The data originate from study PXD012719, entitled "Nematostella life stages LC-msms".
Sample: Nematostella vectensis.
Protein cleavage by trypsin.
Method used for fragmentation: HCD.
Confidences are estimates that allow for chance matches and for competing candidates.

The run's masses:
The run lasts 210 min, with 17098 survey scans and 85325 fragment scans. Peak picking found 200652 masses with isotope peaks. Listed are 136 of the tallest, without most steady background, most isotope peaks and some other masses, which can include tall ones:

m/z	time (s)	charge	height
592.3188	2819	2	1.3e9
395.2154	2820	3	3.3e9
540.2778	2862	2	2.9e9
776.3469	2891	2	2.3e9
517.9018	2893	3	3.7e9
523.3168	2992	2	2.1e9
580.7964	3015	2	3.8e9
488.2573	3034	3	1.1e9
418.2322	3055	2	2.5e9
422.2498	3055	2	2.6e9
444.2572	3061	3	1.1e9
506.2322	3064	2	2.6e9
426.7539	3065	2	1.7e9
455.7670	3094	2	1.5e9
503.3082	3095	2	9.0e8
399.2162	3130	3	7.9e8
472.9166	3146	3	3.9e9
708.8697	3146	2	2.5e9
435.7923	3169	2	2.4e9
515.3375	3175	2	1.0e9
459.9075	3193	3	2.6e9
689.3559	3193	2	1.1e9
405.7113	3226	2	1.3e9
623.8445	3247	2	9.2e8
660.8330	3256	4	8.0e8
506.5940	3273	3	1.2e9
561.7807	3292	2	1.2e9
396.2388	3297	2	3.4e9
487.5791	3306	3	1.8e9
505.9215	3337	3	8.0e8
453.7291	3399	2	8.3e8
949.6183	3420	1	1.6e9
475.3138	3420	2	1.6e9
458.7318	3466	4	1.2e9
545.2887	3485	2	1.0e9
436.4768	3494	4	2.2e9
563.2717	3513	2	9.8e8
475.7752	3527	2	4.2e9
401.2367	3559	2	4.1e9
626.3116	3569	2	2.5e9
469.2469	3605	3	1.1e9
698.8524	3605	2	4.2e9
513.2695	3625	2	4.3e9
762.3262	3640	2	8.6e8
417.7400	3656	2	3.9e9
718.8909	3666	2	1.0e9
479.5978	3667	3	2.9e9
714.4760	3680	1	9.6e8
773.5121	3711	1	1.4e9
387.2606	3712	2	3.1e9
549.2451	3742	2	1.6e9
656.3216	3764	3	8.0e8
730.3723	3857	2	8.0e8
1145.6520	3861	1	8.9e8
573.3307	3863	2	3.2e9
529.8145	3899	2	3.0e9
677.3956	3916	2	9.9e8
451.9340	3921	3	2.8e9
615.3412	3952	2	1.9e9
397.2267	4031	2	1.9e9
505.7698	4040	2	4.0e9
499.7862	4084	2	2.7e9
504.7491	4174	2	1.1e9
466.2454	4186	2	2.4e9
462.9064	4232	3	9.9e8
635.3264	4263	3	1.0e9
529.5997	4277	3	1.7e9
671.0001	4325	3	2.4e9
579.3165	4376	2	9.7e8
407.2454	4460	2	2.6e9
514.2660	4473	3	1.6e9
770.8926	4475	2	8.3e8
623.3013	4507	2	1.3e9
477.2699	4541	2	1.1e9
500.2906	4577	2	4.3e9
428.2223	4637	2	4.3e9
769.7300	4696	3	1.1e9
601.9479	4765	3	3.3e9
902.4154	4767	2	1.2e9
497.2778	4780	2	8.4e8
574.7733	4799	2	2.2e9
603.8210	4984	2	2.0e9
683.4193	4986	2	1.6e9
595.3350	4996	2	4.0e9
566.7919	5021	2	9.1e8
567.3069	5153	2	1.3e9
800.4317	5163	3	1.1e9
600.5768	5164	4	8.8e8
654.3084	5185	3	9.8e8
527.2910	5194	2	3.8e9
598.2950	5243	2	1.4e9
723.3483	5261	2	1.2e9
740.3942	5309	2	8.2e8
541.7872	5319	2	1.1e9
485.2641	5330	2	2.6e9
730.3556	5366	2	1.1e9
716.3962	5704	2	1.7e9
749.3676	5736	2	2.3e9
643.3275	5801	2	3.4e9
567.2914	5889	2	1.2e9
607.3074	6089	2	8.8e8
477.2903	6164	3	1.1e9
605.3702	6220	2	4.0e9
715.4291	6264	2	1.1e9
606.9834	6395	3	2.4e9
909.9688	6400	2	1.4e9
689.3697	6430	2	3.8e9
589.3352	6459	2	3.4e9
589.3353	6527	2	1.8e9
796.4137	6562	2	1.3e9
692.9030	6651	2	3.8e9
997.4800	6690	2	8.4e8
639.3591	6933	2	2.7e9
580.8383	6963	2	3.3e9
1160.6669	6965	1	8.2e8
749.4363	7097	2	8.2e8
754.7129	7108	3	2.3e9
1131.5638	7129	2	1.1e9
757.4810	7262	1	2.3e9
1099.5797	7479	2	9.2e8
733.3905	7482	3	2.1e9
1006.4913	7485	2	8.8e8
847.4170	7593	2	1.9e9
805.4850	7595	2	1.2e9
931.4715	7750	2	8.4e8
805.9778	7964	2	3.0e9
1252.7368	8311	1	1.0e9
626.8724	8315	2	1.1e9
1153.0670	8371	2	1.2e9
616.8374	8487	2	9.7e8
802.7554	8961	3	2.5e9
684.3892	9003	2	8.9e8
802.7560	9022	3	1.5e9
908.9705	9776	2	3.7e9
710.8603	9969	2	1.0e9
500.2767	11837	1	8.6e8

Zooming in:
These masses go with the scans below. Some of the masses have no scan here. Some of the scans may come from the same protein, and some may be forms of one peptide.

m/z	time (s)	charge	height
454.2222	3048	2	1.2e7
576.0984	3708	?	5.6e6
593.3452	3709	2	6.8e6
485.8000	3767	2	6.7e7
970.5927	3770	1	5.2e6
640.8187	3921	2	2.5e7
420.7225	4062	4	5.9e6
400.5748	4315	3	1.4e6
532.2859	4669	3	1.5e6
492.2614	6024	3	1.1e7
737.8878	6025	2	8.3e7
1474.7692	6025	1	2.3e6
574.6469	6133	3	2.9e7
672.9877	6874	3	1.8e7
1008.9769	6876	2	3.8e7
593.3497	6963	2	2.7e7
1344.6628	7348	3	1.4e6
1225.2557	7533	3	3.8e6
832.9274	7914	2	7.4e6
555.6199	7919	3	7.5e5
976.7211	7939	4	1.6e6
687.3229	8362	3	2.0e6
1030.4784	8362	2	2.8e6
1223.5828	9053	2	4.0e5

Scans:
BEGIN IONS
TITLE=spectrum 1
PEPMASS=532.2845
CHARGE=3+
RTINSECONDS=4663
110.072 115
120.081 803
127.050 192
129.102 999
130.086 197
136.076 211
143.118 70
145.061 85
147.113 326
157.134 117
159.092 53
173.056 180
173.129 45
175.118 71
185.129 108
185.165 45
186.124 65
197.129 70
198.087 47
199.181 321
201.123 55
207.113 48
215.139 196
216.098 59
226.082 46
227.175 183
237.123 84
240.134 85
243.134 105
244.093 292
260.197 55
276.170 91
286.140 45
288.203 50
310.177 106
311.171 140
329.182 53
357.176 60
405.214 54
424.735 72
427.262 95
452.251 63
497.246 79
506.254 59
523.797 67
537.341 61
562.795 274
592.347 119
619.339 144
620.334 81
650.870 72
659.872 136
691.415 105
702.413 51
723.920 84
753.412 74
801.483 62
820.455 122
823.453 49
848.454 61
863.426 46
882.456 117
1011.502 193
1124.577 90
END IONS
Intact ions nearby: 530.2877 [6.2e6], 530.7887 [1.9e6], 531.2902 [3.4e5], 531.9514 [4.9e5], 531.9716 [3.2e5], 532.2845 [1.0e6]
Match: GDALILEETDKVYK as its M+1 isotope [very strong, 99%]
Annotation: y(1)-H2O 129.102, y(1)-NH3 130.086, immonium Y 136.076, a(2) 145.061, y(1) 147.113, b(2) 173.056, a(3) 216.098, b(3)-H2O 226.082, b(3) 244.093, y(2) 310.177, a(4) 329.182, b(4) 357.176, b(5)-H2O 452.251, y(8)-H2O²⁺ 497.246, y(8)²⁺ 506.254, y(4) 537.341, y(9)²⁺ 562.795, y(10)²⁺ 619.339, y(6) 753.412, y(7) 882.456, y(8) 1011.502, y(9) 1124.577

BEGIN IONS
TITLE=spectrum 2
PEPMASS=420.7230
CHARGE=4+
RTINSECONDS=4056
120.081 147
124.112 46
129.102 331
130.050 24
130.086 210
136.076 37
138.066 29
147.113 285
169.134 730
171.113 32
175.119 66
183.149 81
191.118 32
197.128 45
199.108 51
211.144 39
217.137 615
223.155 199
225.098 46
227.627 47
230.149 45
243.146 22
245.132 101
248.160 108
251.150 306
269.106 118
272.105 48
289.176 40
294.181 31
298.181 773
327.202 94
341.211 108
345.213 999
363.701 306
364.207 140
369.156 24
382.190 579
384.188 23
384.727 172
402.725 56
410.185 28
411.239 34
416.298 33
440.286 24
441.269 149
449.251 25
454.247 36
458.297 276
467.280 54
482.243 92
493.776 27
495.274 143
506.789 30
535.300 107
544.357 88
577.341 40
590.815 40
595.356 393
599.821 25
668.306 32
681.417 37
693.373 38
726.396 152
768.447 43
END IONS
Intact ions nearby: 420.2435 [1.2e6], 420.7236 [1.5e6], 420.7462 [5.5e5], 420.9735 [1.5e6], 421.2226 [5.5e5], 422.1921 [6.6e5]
Match: C(pyrocam)KPIEGMLSHQLKR [weak, 40%]
Annotation: y(1) 175.119, b(2) 272.105, y(5)²⁺ 341.211, b(3) 369.156, y(6)²⁺ 384.727, y(3) 416.298, y(7)²⁺ 441.269, a(4) 454.247, b(4) 482.243, y(8)²⁺ 506.789, y(9)²⁺ 535.300, y(4) 544.357, y(10)-H2O²⁺ 590.815, y(10)²⁺ 599.821, b(6) 668.306, y(5) 681.417, y(6) 768.447

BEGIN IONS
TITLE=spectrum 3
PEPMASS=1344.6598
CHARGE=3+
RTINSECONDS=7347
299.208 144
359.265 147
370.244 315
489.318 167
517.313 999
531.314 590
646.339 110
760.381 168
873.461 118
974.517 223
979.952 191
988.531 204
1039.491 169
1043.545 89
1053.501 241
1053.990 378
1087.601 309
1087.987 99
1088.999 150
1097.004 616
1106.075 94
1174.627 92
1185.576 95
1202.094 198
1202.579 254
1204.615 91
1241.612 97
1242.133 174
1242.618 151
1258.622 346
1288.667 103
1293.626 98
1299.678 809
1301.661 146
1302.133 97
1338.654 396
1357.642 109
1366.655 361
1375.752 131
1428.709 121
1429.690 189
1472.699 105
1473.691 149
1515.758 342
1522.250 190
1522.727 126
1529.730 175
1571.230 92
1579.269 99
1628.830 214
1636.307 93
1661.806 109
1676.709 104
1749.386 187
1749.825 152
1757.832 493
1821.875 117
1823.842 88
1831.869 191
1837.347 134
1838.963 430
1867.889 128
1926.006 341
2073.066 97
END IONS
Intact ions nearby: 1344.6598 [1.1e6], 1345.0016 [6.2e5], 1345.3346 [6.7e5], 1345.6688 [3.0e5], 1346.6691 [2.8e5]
Match: KGIAFPTC(cam)ISVNNC(cam)VC(cam)HFSPLLSEPDITLNDGDLVK as its M+1 isotope [very strong, 99%]
Annotation: b(3) 299.208, y(3) 359.265, b(4) 370.244, a(5) 489.318, b(5) 517.313, y(5) 531.314, y(6) 646.339, y(7) 760.381, y(8) 873.461, y(9) 974.517, b(17)²⁺ 979.952, b(9) 988.531, b(18)²⁺ 1053.501, y(10) 1087.601, b(19)-H2O²⁺ 1087.987, b(19)²⁺ 1097.004, b(11) 1174.627, y(21)²⁺ 1185.576, b(21)²⁺ 1202.094, b(22)²⁺ 1258.622, b(12) 1288.667, b(23)-NH3²⁺ 1293.626, y(12) 1299.678, b(23)²⁺ 1302.133, prec-NH3³⁺ 1338.654, b(24)-H2O²⁺ 1357.642, b(24)²⁺ 1366.655, y(13) 1428.709, b(26)²⁺ 1472.699, y(14) 1515.758, y(27)²⁺ 1522.250, b(28)-NH3²⁺ 1571.230, y(15) 1628.830, b(29)²⁺ 1636.307, b(15) 1661.806, y(31)²⁺ 1757.832, b(16) 1821.875, y(17) 1838.963, y(18) 1926.006, y(19) 2073.066

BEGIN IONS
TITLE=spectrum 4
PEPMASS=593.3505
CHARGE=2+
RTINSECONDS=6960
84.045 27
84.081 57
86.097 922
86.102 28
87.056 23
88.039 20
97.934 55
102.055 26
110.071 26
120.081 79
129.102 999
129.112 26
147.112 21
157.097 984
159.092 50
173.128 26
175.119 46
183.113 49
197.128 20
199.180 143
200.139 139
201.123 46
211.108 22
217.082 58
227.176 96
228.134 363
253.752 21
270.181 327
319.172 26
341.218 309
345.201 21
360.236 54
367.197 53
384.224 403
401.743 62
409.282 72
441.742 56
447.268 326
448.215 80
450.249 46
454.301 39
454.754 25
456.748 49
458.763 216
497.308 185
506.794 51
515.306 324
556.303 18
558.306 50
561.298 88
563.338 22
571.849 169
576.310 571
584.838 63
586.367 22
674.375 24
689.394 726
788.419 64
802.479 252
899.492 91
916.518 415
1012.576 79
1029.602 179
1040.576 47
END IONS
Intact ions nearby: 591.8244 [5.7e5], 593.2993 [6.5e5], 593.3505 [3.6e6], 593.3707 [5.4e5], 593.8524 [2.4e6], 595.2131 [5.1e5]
Match: (carb)-ILNLIESGRK [strong, 85%]
Annotation: immonium E-H2O 84.045, immonium K-NH3 84.081, immonium L/I 86.097, immonium N 87.056, immonium E 102.055, a(1) 129.102, immonium R 129.112, y(1) 147.112, b(1) 157.097, internal LI-CO 199.180, internal LN-CO 200.139, internal ES 217.082, internal LI 227.176, internal LN 228.134, b(2) 270.181, internal LNL 341.218, y(6)²⁺ 345.201, y(3) 360.236, b(3)-NH3 367.197, b(3) 384.224, y(7)²⁺ 401.743, y(4) 447.268, y(8)-NH3²⁺ 450.249, internal LNLI 454.301, y(8)²⁺ 458.763, b(4) 497.308, y(9)-NH3²⁺ 506.794, y(9)²⁺ 515.306, y(5) 576.310, prec-NH3²⁺ 584.838, y(6) 689.394, y(7) 802.479, y(8)-NH3 899.492, y(8) 916.518, y(9)-NH3 1012.576, y(9) 1029.602

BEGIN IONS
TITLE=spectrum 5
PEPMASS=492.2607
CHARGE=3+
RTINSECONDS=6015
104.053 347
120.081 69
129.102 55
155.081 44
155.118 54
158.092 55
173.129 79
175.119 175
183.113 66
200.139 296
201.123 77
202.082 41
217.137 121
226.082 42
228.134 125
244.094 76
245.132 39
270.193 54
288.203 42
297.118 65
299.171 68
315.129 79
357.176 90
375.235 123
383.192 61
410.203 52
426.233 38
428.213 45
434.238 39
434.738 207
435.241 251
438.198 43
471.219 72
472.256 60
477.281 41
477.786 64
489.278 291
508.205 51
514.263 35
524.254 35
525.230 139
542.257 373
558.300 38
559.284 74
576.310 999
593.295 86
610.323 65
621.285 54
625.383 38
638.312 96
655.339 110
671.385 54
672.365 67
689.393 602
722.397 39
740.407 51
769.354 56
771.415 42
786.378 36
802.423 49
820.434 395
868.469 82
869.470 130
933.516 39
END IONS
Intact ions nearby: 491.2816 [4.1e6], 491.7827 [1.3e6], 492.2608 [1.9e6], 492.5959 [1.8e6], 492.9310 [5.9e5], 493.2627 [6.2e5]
Match: NLENALMLSNSLR [very strong, 99%]
Annotation: immonium M 104.053, y(1)-NH3 158.092, internal LS-CO 173.129, y(1) 175.119, internal LS-H2O 183.113, a(2) 200.139, internal LS 201.123, internal SN 202.082, internal LM-CO 217.137, internal EN-H2O 226.082, b(2) 228.134, internal EN 244.094, internal LM 245.132, y(2)-H2O 270.193, y(2) 288.203, internal ENA-H2O 297.118, internal NAL 299.171, internal ENA 315.129, b(3) 357.176, y(3) 375.235, internal LENA 428.213, b(4) 471.219, y(4)-NH3 472.256, y(4) 489.278, a(5) 514.263, b(5)-NH3 525.230, b(5) 542.257, y(5)-H2O 558.300, y(5)-NH3 559.284, y(5) 576.310, b(6)-NH3 638.312, b(6) 655.339, y(6)-H2O 671.385, y(6)-NH3 672.365, y(6) 689.393, b(7)-NH3 769.354, b(7) 786.378, y(7)-H2O 802.423, y(7) 820.434, y(8) 933.516

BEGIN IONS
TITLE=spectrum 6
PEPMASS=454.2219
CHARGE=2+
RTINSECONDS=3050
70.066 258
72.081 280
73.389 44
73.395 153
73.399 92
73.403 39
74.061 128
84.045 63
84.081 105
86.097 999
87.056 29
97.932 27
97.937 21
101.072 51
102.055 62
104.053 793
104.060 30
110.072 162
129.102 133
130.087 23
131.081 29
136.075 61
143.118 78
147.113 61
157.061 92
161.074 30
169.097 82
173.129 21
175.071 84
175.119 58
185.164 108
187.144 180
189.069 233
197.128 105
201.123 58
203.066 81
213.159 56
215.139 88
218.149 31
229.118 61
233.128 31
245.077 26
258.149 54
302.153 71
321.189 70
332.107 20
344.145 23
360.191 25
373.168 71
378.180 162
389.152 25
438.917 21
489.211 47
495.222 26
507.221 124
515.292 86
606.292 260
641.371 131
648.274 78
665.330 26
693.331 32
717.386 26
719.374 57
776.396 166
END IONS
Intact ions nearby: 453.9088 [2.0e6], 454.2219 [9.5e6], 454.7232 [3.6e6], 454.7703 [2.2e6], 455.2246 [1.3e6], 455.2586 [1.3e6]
Match: MGIVEC(cam)AK [very strong, 99%]
Annotation: immonium V 72.081, immonium E-H2O 84.045, immonium K-NH3 84.081, immonium L/I 86.097, immonium E 102.055, immonium M 104.053, y(1)-H2O 129.102, y(1)-NH3 130.087, y(1) 147.113, a(2) 161.074, internal IV-CO 185.164, b(2) 189.069, y(2)-NH3 201.123, internal IV 213.159, y(2) 218.149, internal VE 229.118, b(3) 302.153, y(6)²⁺ 360.191, y(3) 378.180, y(4)-H2O 489.211, y(4) 507.221, y(5) 606.292, y(6) 719.374, y(7) 776.396

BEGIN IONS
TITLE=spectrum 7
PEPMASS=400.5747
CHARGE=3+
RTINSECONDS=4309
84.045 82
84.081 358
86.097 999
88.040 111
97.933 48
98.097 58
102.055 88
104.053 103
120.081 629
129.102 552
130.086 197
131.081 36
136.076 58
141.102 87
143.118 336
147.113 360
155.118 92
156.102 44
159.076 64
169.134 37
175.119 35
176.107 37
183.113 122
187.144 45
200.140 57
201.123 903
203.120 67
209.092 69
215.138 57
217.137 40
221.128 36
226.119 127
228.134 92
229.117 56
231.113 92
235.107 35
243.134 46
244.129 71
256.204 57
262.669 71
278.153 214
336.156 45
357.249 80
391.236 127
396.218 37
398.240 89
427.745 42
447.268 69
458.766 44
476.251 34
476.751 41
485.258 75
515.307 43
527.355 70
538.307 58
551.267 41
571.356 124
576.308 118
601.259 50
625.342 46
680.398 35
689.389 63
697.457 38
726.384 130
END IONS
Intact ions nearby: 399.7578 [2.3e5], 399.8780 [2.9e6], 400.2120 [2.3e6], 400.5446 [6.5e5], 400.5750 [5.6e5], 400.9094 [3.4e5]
Against scan 4, this peptide measures about 14.02 Da heavier. Recurring here: that scan's y(1), y(4), y(5), y(6), y(8)²⁺ and y(9)²⁺. Moved by the same mass: scan 4's b(3) to 398.240.
Match: (cam)-ILNLIESGRK [strong, 90%]
Annotation: immonium E-H2O 84.045, immonium K-NH3 84.081, immonium L/I 86.097, immonium E 102.055, y(1)-H2O 129.102, y(1)-NH3 130.086, a(1) 143.118, y(1) 147.113, a(2) 256.204, b(3) 398.240, y(4) 447.268, y(8)²⁺ 458.766, y(9)²⁺ 515.307, y(5) 576.308, y(6) 689.389

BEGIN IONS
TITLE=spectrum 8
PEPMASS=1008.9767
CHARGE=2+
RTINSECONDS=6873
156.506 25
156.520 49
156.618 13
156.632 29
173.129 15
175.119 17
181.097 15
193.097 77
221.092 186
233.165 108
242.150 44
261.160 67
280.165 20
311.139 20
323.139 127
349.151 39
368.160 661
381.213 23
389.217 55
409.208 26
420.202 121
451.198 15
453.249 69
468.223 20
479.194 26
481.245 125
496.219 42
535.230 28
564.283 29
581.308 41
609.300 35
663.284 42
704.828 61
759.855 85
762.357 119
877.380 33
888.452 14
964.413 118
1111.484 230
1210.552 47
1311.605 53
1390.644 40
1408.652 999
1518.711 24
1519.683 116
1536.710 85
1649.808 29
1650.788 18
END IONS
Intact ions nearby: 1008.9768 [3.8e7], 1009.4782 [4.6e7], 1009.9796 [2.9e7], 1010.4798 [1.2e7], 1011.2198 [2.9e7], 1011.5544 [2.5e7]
Match: GYFIQPTVFSDVQDNMR [very strong, 99%]
Annotation: y(1) 175.119, a(2) 193.097, b(2) 221.092, internal FI-CO 233.165, internal IQ 242.150, internal FI 261.160, internal YF 311.139, b(3) 368.160, internal FIQ 389.217, y(3) 420.202, a(4) 453.249, b(4) 481.245, y(4) 535.230, a(5) 581.308, b(5) 609.300, y(5) 663.284, y(12)²⁺ 704.828, y(13)-H2O²⁺ 759.855, y(6) 762.357, y(7) 877.380, b(8)-H2O 888.452, y(8) 964.413, y(9) 1111.484, y(10) 1210.552, y(11) 1311.605, y(12)-H2O 1390.644, y(12) 1408.652, y(13)-H2O 1518.711, y(13)-NH3 1519.683, y(13) 1536.710, y(14) 1649.808

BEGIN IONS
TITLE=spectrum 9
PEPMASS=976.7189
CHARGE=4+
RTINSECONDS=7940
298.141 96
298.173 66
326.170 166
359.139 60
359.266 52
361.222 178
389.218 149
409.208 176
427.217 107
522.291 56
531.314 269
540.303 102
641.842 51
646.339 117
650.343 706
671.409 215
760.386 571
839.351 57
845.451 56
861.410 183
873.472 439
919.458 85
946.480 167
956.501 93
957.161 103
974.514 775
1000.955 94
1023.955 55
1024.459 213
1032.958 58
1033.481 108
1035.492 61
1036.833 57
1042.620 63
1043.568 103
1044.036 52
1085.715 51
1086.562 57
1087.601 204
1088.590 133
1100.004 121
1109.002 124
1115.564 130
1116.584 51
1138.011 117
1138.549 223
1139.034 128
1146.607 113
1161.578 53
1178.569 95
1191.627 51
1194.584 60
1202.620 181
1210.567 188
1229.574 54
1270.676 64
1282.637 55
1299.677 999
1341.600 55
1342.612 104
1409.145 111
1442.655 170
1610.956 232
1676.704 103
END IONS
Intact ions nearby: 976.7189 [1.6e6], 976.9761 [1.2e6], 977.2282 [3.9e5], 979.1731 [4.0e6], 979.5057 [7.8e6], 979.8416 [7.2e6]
Match: GIAFPTC(cam)ISVN(deam)NC(cam)VC(cam)HFSPLLSEPDITLNDGDLVK [very weak, 30%] or GIAFPTC(cam)ISVNN(deam)C(cam)VC(cam)HFSPLLSEPDITLNDGDLVK [very weak, 15%] or GIAFPTC(cam)ISVNNC(cam)VC(cam)HFSPLLSEPDITLNDGDLVK as its M+1 isotope [very weak, 15%]
Annotation (top candidate): internal PDI 326.170, internal PTC(cam) 359.139, y(3) 359.266, a(4) 361.222, b(4) 389.218, internal LSEP 427.217, y(5) 531.314, internal PLLSE 540.303, y(12)-NH3²⁺ 641.842, y(6) 646.339, y(12)²⁺ 650.343, y(7) 760.386, y(8) 873.472, y(9)-H2O 956.501, y(9) 974.514, b(18)-H2O²⁺ 1024.459, y(10) 1087.601, b(11) 1161.578, y(11) 1202.620, b(22)-H2O²⁺ 1229.574, y(12)-NH3 1282.637, y(12) 1299.677, b(24)-H2O²⁺ 1342.612, b(25)²⁺ 1409.145, b(15)-H2O 1676.704

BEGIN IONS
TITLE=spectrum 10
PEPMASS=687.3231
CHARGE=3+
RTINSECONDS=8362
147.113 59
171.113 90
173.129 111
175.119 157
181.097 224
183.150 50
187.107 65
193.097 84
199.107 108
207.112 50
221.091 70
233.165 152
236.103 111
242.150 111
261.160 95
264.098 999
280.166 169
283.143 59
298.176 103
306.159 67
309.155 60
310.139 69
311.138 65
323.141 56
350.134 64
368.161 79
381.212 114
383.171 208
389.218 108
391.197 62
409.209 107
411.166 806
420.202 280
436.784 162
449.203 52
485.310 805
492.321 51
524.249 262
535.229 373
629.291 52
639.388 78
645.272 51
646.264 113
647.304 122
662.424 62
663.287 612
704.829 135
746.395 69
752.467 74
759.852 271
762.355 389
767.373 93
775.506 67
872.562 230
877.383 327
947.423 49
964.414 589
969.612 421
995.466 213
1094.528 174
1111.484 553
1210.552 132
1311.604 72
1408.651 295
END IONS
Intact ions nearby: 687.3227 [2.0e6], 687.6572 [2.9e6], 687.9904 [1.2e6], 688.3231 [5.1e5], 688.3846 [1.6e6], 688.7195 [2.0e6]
Against scan 8, the neutral mass is about 43.01 Da heavier. Recurring here: scan 8's y(6), y(7), y(8), y(9), y(10), y(11), y(12) and y(12)²⁺. Shifted by that mass: scan 8's b(2) to 264.098, b(3) to 411.166, b(4) to 524.249.
Match: (carb)-GYFIQPTVFSDVQDNMR [strong, 85%]
Annotation: internal PT-CO 171.113, y(1) 175.119, internal PT-H2O 181.097, internal PT 199.107, internal FI-CO 233.165, a(2) 236.103, internal IQ 242.150, internal FI 261.160, b(2) 264.098, internal PTV-H2O 280.166, internal YF-CO 283.143, internal PTV 298.176, y(2) 306.159, internal YF 311.138, y(5)-H2O²⁺ 323.141, internal FSD 350.134, a(3) 383.171, internal FIQ 389.218, b(3) 411.166, y(3) 420.202, internal VFSD 449.203, b(4) 524.249, y(4) 535.229, y(5)-H2O 645.272, y(5)-NH3 646.264, y(11)-H2O²⁺ 647.304, y(5) 663.287, y(12)²⁺ 704.829, y(13)-H2O²⁺ 759.852, y(6) 762.355, y(7) 877.383, y(8) 964.414, y(9) 1111.484, y(10) 1210.552, y(11) 1311.604, y(12) 1408.651

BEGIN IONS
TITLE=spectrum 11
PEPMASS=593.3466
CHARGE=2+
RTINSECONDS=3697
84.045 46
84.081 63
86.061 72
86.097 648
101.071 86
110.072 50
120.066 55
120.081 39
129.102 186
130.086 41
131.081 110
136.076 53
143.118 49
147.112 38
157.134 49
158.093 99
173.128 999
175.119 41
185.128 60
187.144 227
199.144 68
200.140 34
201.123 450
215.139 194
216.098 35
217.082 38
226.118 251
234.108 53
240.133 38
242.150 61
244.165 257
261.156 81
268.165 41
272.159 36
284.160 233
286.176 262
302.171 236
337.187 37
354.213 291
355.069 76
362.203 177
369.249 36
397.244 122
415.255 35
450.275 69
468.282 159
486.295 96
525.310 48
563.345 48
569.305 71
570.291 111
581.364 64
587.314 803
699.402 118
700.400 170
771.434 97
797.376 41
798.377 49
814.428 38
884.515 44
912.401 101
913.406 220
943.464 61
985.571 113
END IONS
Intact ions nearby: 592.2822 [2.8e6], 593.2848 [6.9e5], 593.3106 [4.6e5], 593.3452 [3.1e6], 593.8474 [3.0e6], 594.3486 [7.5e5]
Match: TVTIAIPQKNT [very strong, 99%]
Annotation: immonium Q-NH3 84.045, immonium K-NH3 84.081, immonium L/I 86.097, immonium Q 101.071, y(1) 120.066, internal IA-CO 157.134, a(2) 173.128, internal IA 185.128, internal TI-CO 187.144, b(2) 201.123, internal TI 215.139, y(2)-H2O 216.098, y(2)-NH3 217.082, internal PQ 226.118, y(2) 234.108, internal TIA-H2O 268.165, b(3)-H2O 284.160, internal TIA 286.176, b(3) 302.171, internal PQK 354.213, y(3) 362.203, b(4)-H2O 397.244, b(4) 415.255, b(5)-H2O 468.282, b(5) 486.295, b(10)-NH3²⁺ 525.310, y(5)-H2O 569.305, y(5)-NH3 570.291, b(6)-H2O 581.364, y(5) 587.314, y(6) 700.400, y(7) 771.434, y(8) 884.515, y(9) 985.571

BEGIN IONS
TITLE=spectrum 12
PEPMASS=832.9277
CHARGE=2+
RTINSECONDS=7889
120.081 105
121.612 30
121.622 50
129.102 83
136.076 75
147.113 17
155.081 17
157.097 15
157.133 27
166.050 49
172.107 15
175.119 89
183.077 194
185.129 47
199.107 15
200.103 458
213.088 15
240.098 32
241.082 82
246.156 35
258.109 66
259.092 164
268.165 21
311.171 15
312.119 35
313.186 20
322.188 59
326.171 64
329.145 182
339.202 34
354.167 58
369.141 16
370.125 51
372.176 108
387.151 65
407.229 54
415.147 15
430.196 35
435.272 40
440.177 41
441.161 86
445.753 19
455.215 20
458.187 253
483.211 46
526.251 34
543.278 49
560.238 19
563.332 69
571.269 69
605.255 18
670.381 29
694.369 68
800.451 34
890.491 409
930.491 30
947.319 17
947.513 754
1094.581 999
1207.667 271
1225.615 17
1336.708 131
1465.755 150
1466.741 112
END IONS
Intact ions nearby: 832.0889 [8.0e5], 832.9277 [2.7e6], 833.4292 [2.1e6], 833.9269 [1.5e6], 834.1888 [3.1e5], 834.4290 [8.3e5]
Match: AQEEIFGPVMQIFR [very strong, 99%]
Annotation: immonium F 120.081, internal GP 155.081, a(2) 172.107, y(1) 175.119, b(2)-NH3 183.077, b(2) 200.103, internal QE-H2O 240.098, internal EE-H2O 241.082, internal QE 258.109, internal EE 259.092, b(3)-NH3 312.119, y(2) 322.188, b(3) 329.145, internal EEI-H2O 354.167, internal QEE-H2O 369.141, internal EEI 372.176, internal QEE 387.151, a(4) 430.196, y(3) 435.272, b(4)-H2O 440.177, b(4)-NH3 441.161, y(7)²⁺ 445.753, b(4) 458.187, a(5) 543.278, y(4) 563.332, b(5) 571.269, y(5) 694.369, y(7) 890.491, y(8)-NH3 930.491, y(8) 947.513, y(9) 1094.581, y(10) 1207.667, y(11) 1336.708, y(12) 1465.755

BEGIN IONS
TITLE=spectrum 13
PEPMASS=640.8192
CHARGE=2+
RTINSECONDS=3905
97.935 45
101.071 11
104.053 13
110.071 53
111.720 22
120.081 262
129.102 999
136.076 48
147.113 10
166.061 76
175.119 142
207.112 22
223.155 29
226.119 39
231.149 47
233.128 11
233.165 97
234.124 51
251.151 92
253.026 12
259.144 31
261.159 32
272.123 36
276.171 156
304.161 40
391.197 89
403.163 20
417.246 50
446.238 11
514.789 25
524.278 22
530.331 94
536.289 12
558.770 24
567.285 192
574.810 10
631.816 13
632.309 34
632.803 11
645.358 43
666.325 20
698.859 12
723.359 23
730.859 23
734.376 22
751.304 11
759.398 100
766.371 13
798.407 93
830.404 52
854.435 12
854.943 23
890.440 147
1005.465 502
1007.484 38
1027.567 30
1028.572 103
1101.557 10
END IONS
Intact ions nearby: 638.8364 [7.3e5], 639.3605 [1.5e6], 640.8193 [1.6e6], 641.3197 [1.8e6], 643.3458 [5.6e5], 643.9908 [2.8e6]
Match: FKDMNDIIER [very strong, 99%]
Annotation: immonium M 104.053, immonium F 120.081, y(1) 175.119, b(2)-NH3 259.144, b(2) 276.171, y(2) 304.161, b(3) 391.197, y(3) 417.246, y(4) 530.331, y(9)-NH3²⁺ 558.770, y(9)²⁺ 567.285, prec-H2O²⁺ 631.816, prec-NH3²⁺ 632.309, y(5) 645.358, b(6) 751.304, y(6) 759.398, y(7) 890.440, y(8) 1005.465

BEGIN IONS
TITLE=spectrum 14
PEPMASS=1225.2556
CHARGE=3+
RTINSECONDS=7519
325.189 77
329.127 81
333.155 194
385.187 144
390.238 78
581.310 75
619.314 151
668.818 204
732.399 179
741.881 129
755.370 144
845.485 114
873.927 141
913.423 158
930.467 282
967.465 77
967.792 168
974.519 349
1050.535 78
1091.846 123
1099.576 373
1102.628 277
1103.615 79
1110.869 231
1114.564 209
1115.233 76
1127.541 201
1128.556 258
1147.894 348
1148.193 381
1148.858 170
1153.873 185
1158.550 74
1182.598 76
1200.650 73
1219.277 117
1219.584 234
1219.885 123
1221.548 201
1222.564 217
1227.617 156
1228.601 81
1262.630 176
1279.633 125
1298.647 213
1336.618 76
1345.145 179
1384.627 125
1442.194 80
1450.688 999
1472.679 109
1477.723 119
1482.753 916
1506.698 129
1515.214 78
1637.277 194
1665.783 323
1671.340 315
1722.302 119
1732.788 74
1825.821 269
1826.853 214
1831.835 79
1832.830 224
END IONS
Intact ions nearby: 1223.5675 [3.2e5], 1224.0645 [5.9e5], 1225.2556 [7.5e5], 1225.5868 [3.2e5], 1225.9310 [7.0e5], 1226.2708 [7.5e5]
Match: ITQGPFEPDMIQSEHC(cam)IEDETIKEILAQSASR as its M+1 isotope [strong, 90%]
Annotation: b(3)-H2O 325.189, y(6) 619.314, y(7) 732.399, b(7)-H2O 755.370, y(8) 845.485, b(9)-H2O 967.465, y(9) 974.519, y(18)²⁺ 1050.535, y(10) 1102.628, y(20)²⁺ 1158.550, y(25)-NH3²⁺ 1442.194, y(25)²⁺ 1450.688, y(26)-NH3²⁺ 1506.698, y(26)²⁺ 1515.214, y(28)²⁺ 1637.277, y(29)²⁺ 1665.783

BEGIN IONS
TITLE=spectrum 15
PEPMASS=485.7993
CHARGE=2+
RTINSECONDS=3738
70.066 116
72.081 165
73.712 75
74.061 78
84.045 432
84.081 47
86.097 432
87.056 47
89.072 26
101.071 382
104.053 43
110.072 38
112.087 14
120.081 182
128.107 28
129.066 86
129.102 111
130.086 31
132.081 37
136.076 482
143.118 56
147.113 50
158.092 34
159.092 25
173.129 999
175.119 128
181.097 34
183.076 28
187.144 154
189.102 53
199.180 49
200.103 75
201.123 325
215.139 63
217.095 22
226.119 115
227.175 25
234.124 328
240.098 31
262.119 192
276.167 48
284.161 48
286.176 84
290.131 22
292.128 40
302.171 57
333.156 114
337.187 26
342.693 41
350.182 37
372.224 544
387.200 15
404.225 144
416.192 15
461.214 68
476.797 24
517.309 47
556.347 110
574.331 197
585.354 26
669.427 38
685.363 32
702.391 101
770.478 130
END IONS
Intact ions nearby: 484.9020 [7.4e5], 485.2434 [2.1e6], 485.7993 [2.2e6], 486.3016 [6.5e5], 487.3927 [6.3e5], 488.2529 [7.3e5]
Compared with scan 11, the neutral mass is about 215.09 Da lighter. Shared peaks include scan 11's b(2) and b(3). Moved by the same mass: scan 11's y(3) to 147.113 (y(1) here), y(5) to 372.224 (y(3) here), y(7) to 556.347 (y(5) here), y(8) to 669.427 (y(6) here), y(9) to 770.478 (y(7) here).
Match: TVTIAIPQK [very strong, 99%]
Annotation: immonium P 70.066, immonium V 72.081, a(1) 74.061, immonium Q-NH3 84.045, immonium K-NH3 84.081, immonium L/I 86.097, immonium Q 101.071, y(1)-H2O 129.102, y(1)-NH3 130.086, y(1) 147.113, a(2) 173.129, internal TI-CO 187.144, b(2) 201.123, internal TI 215.139, internal PQ 226.119, b(3)-H2O 284.161, internal TIA 286.176, b(3) 302.171, y(3) 372.224, prec-H2O²⁺ 476.797, y(5) 556.347, y(6) 669.427, y(7) 770.478

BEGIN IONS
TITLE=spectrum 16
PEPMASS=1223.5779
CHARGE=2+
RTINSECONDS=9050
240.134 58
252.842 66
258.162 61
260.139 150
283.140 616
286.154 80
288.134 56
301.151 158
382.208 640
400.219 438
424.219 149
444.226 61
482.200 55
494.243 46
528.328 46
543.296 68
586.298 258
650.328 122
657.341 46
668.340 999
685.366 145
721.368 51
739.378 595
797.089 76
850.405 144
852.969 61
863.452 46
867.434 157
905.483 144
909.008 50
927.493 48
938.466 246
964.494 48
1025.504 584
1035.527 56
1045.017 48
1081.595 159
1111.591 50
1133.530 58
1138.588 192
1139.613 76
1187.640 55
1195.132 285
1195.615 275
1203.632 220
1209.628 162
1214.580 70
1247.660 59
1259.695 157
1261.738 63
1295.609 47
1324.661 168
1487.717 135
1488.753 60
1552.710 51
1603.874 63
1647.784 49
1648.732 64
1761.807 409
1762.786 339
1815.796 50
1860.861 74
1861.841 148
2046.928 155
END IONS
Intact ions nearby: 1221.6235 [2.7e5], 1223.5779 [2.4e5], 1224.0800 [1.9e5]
Match: (carb)-VGTVWVNC(cam)YDALSAQAPFGGYK [strong, 90%]
Annotation: internal VW-CO 258.162, b(3)-H2O 283.140, internal VW 286.154, b(3) 301.151, b(4)-H2O 382.208, b(4) 400.219, y(4) 424.219, internal GTVW 444.226, b(5) 586.298, y(6) 668.340, b(6) 685.366, y(7) 739.378, y(8)-NH3 850.405, y(8) 867.434, y(9) 938.466, y(10) 1025.504, y(11) 1138.588, y(12) 1209.628, prec-H2O²⁺ 1214.580, y(13) 1324.661, y(14) 1487.717, y(17) 1860.861, y(18) 2046.928

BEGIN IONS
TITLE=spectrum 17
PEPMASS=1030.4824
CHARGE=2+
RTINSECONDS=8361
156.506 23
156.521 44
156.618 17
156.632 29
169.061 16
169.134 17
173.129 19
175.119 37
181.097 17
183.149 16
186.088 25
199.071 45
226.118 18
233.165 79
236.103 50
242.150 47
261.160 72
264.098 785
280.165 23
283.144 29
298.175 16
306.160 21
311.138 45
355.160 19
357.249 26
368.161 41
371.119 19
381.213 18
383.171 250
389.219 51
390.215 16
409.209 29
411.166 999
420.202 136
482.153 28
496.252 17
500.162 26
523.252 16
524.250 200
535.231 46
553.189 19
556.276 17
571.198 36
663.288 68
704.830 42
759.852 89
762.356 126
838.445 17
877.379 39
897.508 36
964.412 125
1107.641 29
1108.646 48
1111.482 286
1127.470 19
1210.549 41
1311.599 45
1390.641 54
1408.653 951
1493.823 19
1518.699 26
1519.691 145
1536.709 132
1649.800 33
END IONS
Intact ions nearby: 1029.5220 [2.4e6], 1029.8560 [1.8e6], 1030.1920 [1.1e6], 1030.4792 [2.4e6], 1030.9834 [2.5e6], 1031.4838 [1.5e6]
Same neutral mass as scan 10, in a different charge state and at about the same time. The peaks in common include that scan's y(6), y(7), y(8), y(9), y(10), y(11), y(12) and y(12)²⁺.
Match: (carb)-GYFIQPTVFSDVQDNMR [strong, 90%]
Annotation: y(1) 175.119, internal QP 226.118, internal FI-CO 233.165, a(2) 236.103, internal IQ 242.150, internal FI 261.160, b(2) 264.098, internal PTV-H2O 280.165, internal YF-CO 283.144, internal PTV 298.175, y(2) 306.160, internal YF 311.138, a(3) 383.171, internal FIQ 389.219, b(3) 411.166, y(3) 420.202, a(4) 496.252, b(4) 524.250, y(4) 535.231, y(5) 663.288, y(12)²⁺ 704.830, y(13)-H2O²⁺ 759.852, y(6) 762.356, y(7) 877.379, y(8) 964.412, y(9) 1111.482, y(10) 1210.549, y(11) 1311.599, y(12)-H2O 1390.641, y(12) 1408.653, y(13)-H2O 1518.699, y(13)-NH3 1519.691, y(13) 1536.709, y(14) 1649.800

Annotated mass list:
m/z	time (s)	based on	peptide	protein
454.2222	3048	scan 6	MGIVEC(cam)AK	Peptidase M24 domain-containing protein (A7SKM1)
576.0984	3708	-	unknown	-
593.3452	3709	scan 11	TVTIAIPQKNT	Aldehyde dehydrogenase domain-containing protein (A7RLS5)
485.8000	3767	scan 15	TVTIAIPQK	Aldehyde dehydrogenase domain-containing protein (A7RLS5)
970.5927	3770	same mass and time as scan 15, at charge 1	TVTIAIPQK	Aldehyde dehydrogenase domain-containing protein (A7RLS5)
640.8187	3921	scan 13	FKDMNDIIER	Aldehyde dehydrogenase domain-containing protein (A7RLS5)
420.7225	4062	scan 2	C(pyrocam)KPIEGMLSHQLKR (only a guess)	Peptidase M24 domain-containing protein (A7SKM1), if the peptide is right
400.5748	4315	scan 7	(cam)-ILNLIESGRK	Aldehyde dehydrogenase domain-containing protein (A7RLS5)
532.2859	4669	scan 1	GDALILEETDKVYK as its M+1 isotope	Peptidase M24 domain-containing protein (A7SKM1)
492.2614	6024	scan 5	NLENALMLSNSLR	Aldehyde dehydrogenase domain-containing protein (A7RLS5)
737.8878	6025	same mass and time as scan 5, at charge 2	NLENALMLSNSLR	Aldehyde dehydrogenase domain-containing protein (A7RLS5)
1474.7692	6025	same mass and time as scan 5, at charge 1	NLENALMLSNSLR	Aldehyde dehydrogenase domain-containing protein (A7RLS5)
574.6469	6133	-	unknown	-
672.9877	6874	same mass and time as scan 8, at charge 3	GYFIQPTVFSDVQDNMR	Aldehyde dehydrogenase domain-containing protein (A7RLS5)
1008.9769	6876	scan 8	GYFIQPTVFSDVQDNMR	Aldehyde dehydrogenase domain-containing protein (A7RLS5)
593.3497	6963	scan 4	(carb)-ILNLIESGRK	Aldehyde dehydrogenase domain-containing protein (A7RLS5)
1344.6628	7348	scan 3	KGIAFPTC(cam)ISVNNC(cam)VC(cam)HFSPLLSEPDITLNDGDLVK as its M+1 isotope	Peptidase M24 domain-containing protein (A7SKM1)
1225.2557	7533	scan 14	ITQGPFEPDMIQSEHC(cam)IEDETIKEILAQSASR as its M+1 isotope	Peptidase M24 domain-containing protein (A7SKM1)
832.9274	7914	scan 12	AQEEIFGPVMQIFR	Aldehyde dehydrogenase domain-containing protein (A7RLS5)
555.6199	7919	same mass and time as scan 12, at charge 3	AQEEIFGPVMQIFR	Aldehyde dehydrogenase domain-containing protein (A7RLS5)
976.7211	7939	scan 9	GIAFPTC(cam)ISVN(deam)NC(cam)VC(cam)HFSPLLSEPDITLNDGDLVK (only a guess)	Peptidase M24 domain-containing protein (A7SKM1), if the peptide is right
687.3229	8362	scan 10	(carb)-GYFIQPTVFSDVQDNMR	Aldehyde dehydrogenase domain-containing protein (A7RLS5)
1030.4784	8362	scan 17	(carb)-GYFIQPTVFSDVQDNMR	Aldehyde dehydrogenase domain-containing protein (A7RLS5)
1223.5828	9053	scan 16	(carb)-VGTVWVNC(cam)YDALSAQAPFGGYK	Aldehyde dehydrogenase domain-containing protein (A7RLS5)

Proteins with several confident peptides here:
- Scans 1, 3, 6 and 14: 4 peptides of Peptidase M24 domain-containing protein (NEMVEDRAFT_v1g171629, A7SKM1). These scans cover residues 56-69, 76-111, 294-301 and 336-367 of its 397 residues. Scans 2 and 9 may belong here too.
- Scans 4, 5, 7, 8, 10, 11, 12, 13, 15, 16 and 17: 8 peptides of Aldehyde dehydrogenase domain-containing protein (NEMVEDRAFT_v1g179476, A7RLS5). These scans cover residues 376-385, 401-417, 419-442, 458-492 and 513-523 of its 523 residues.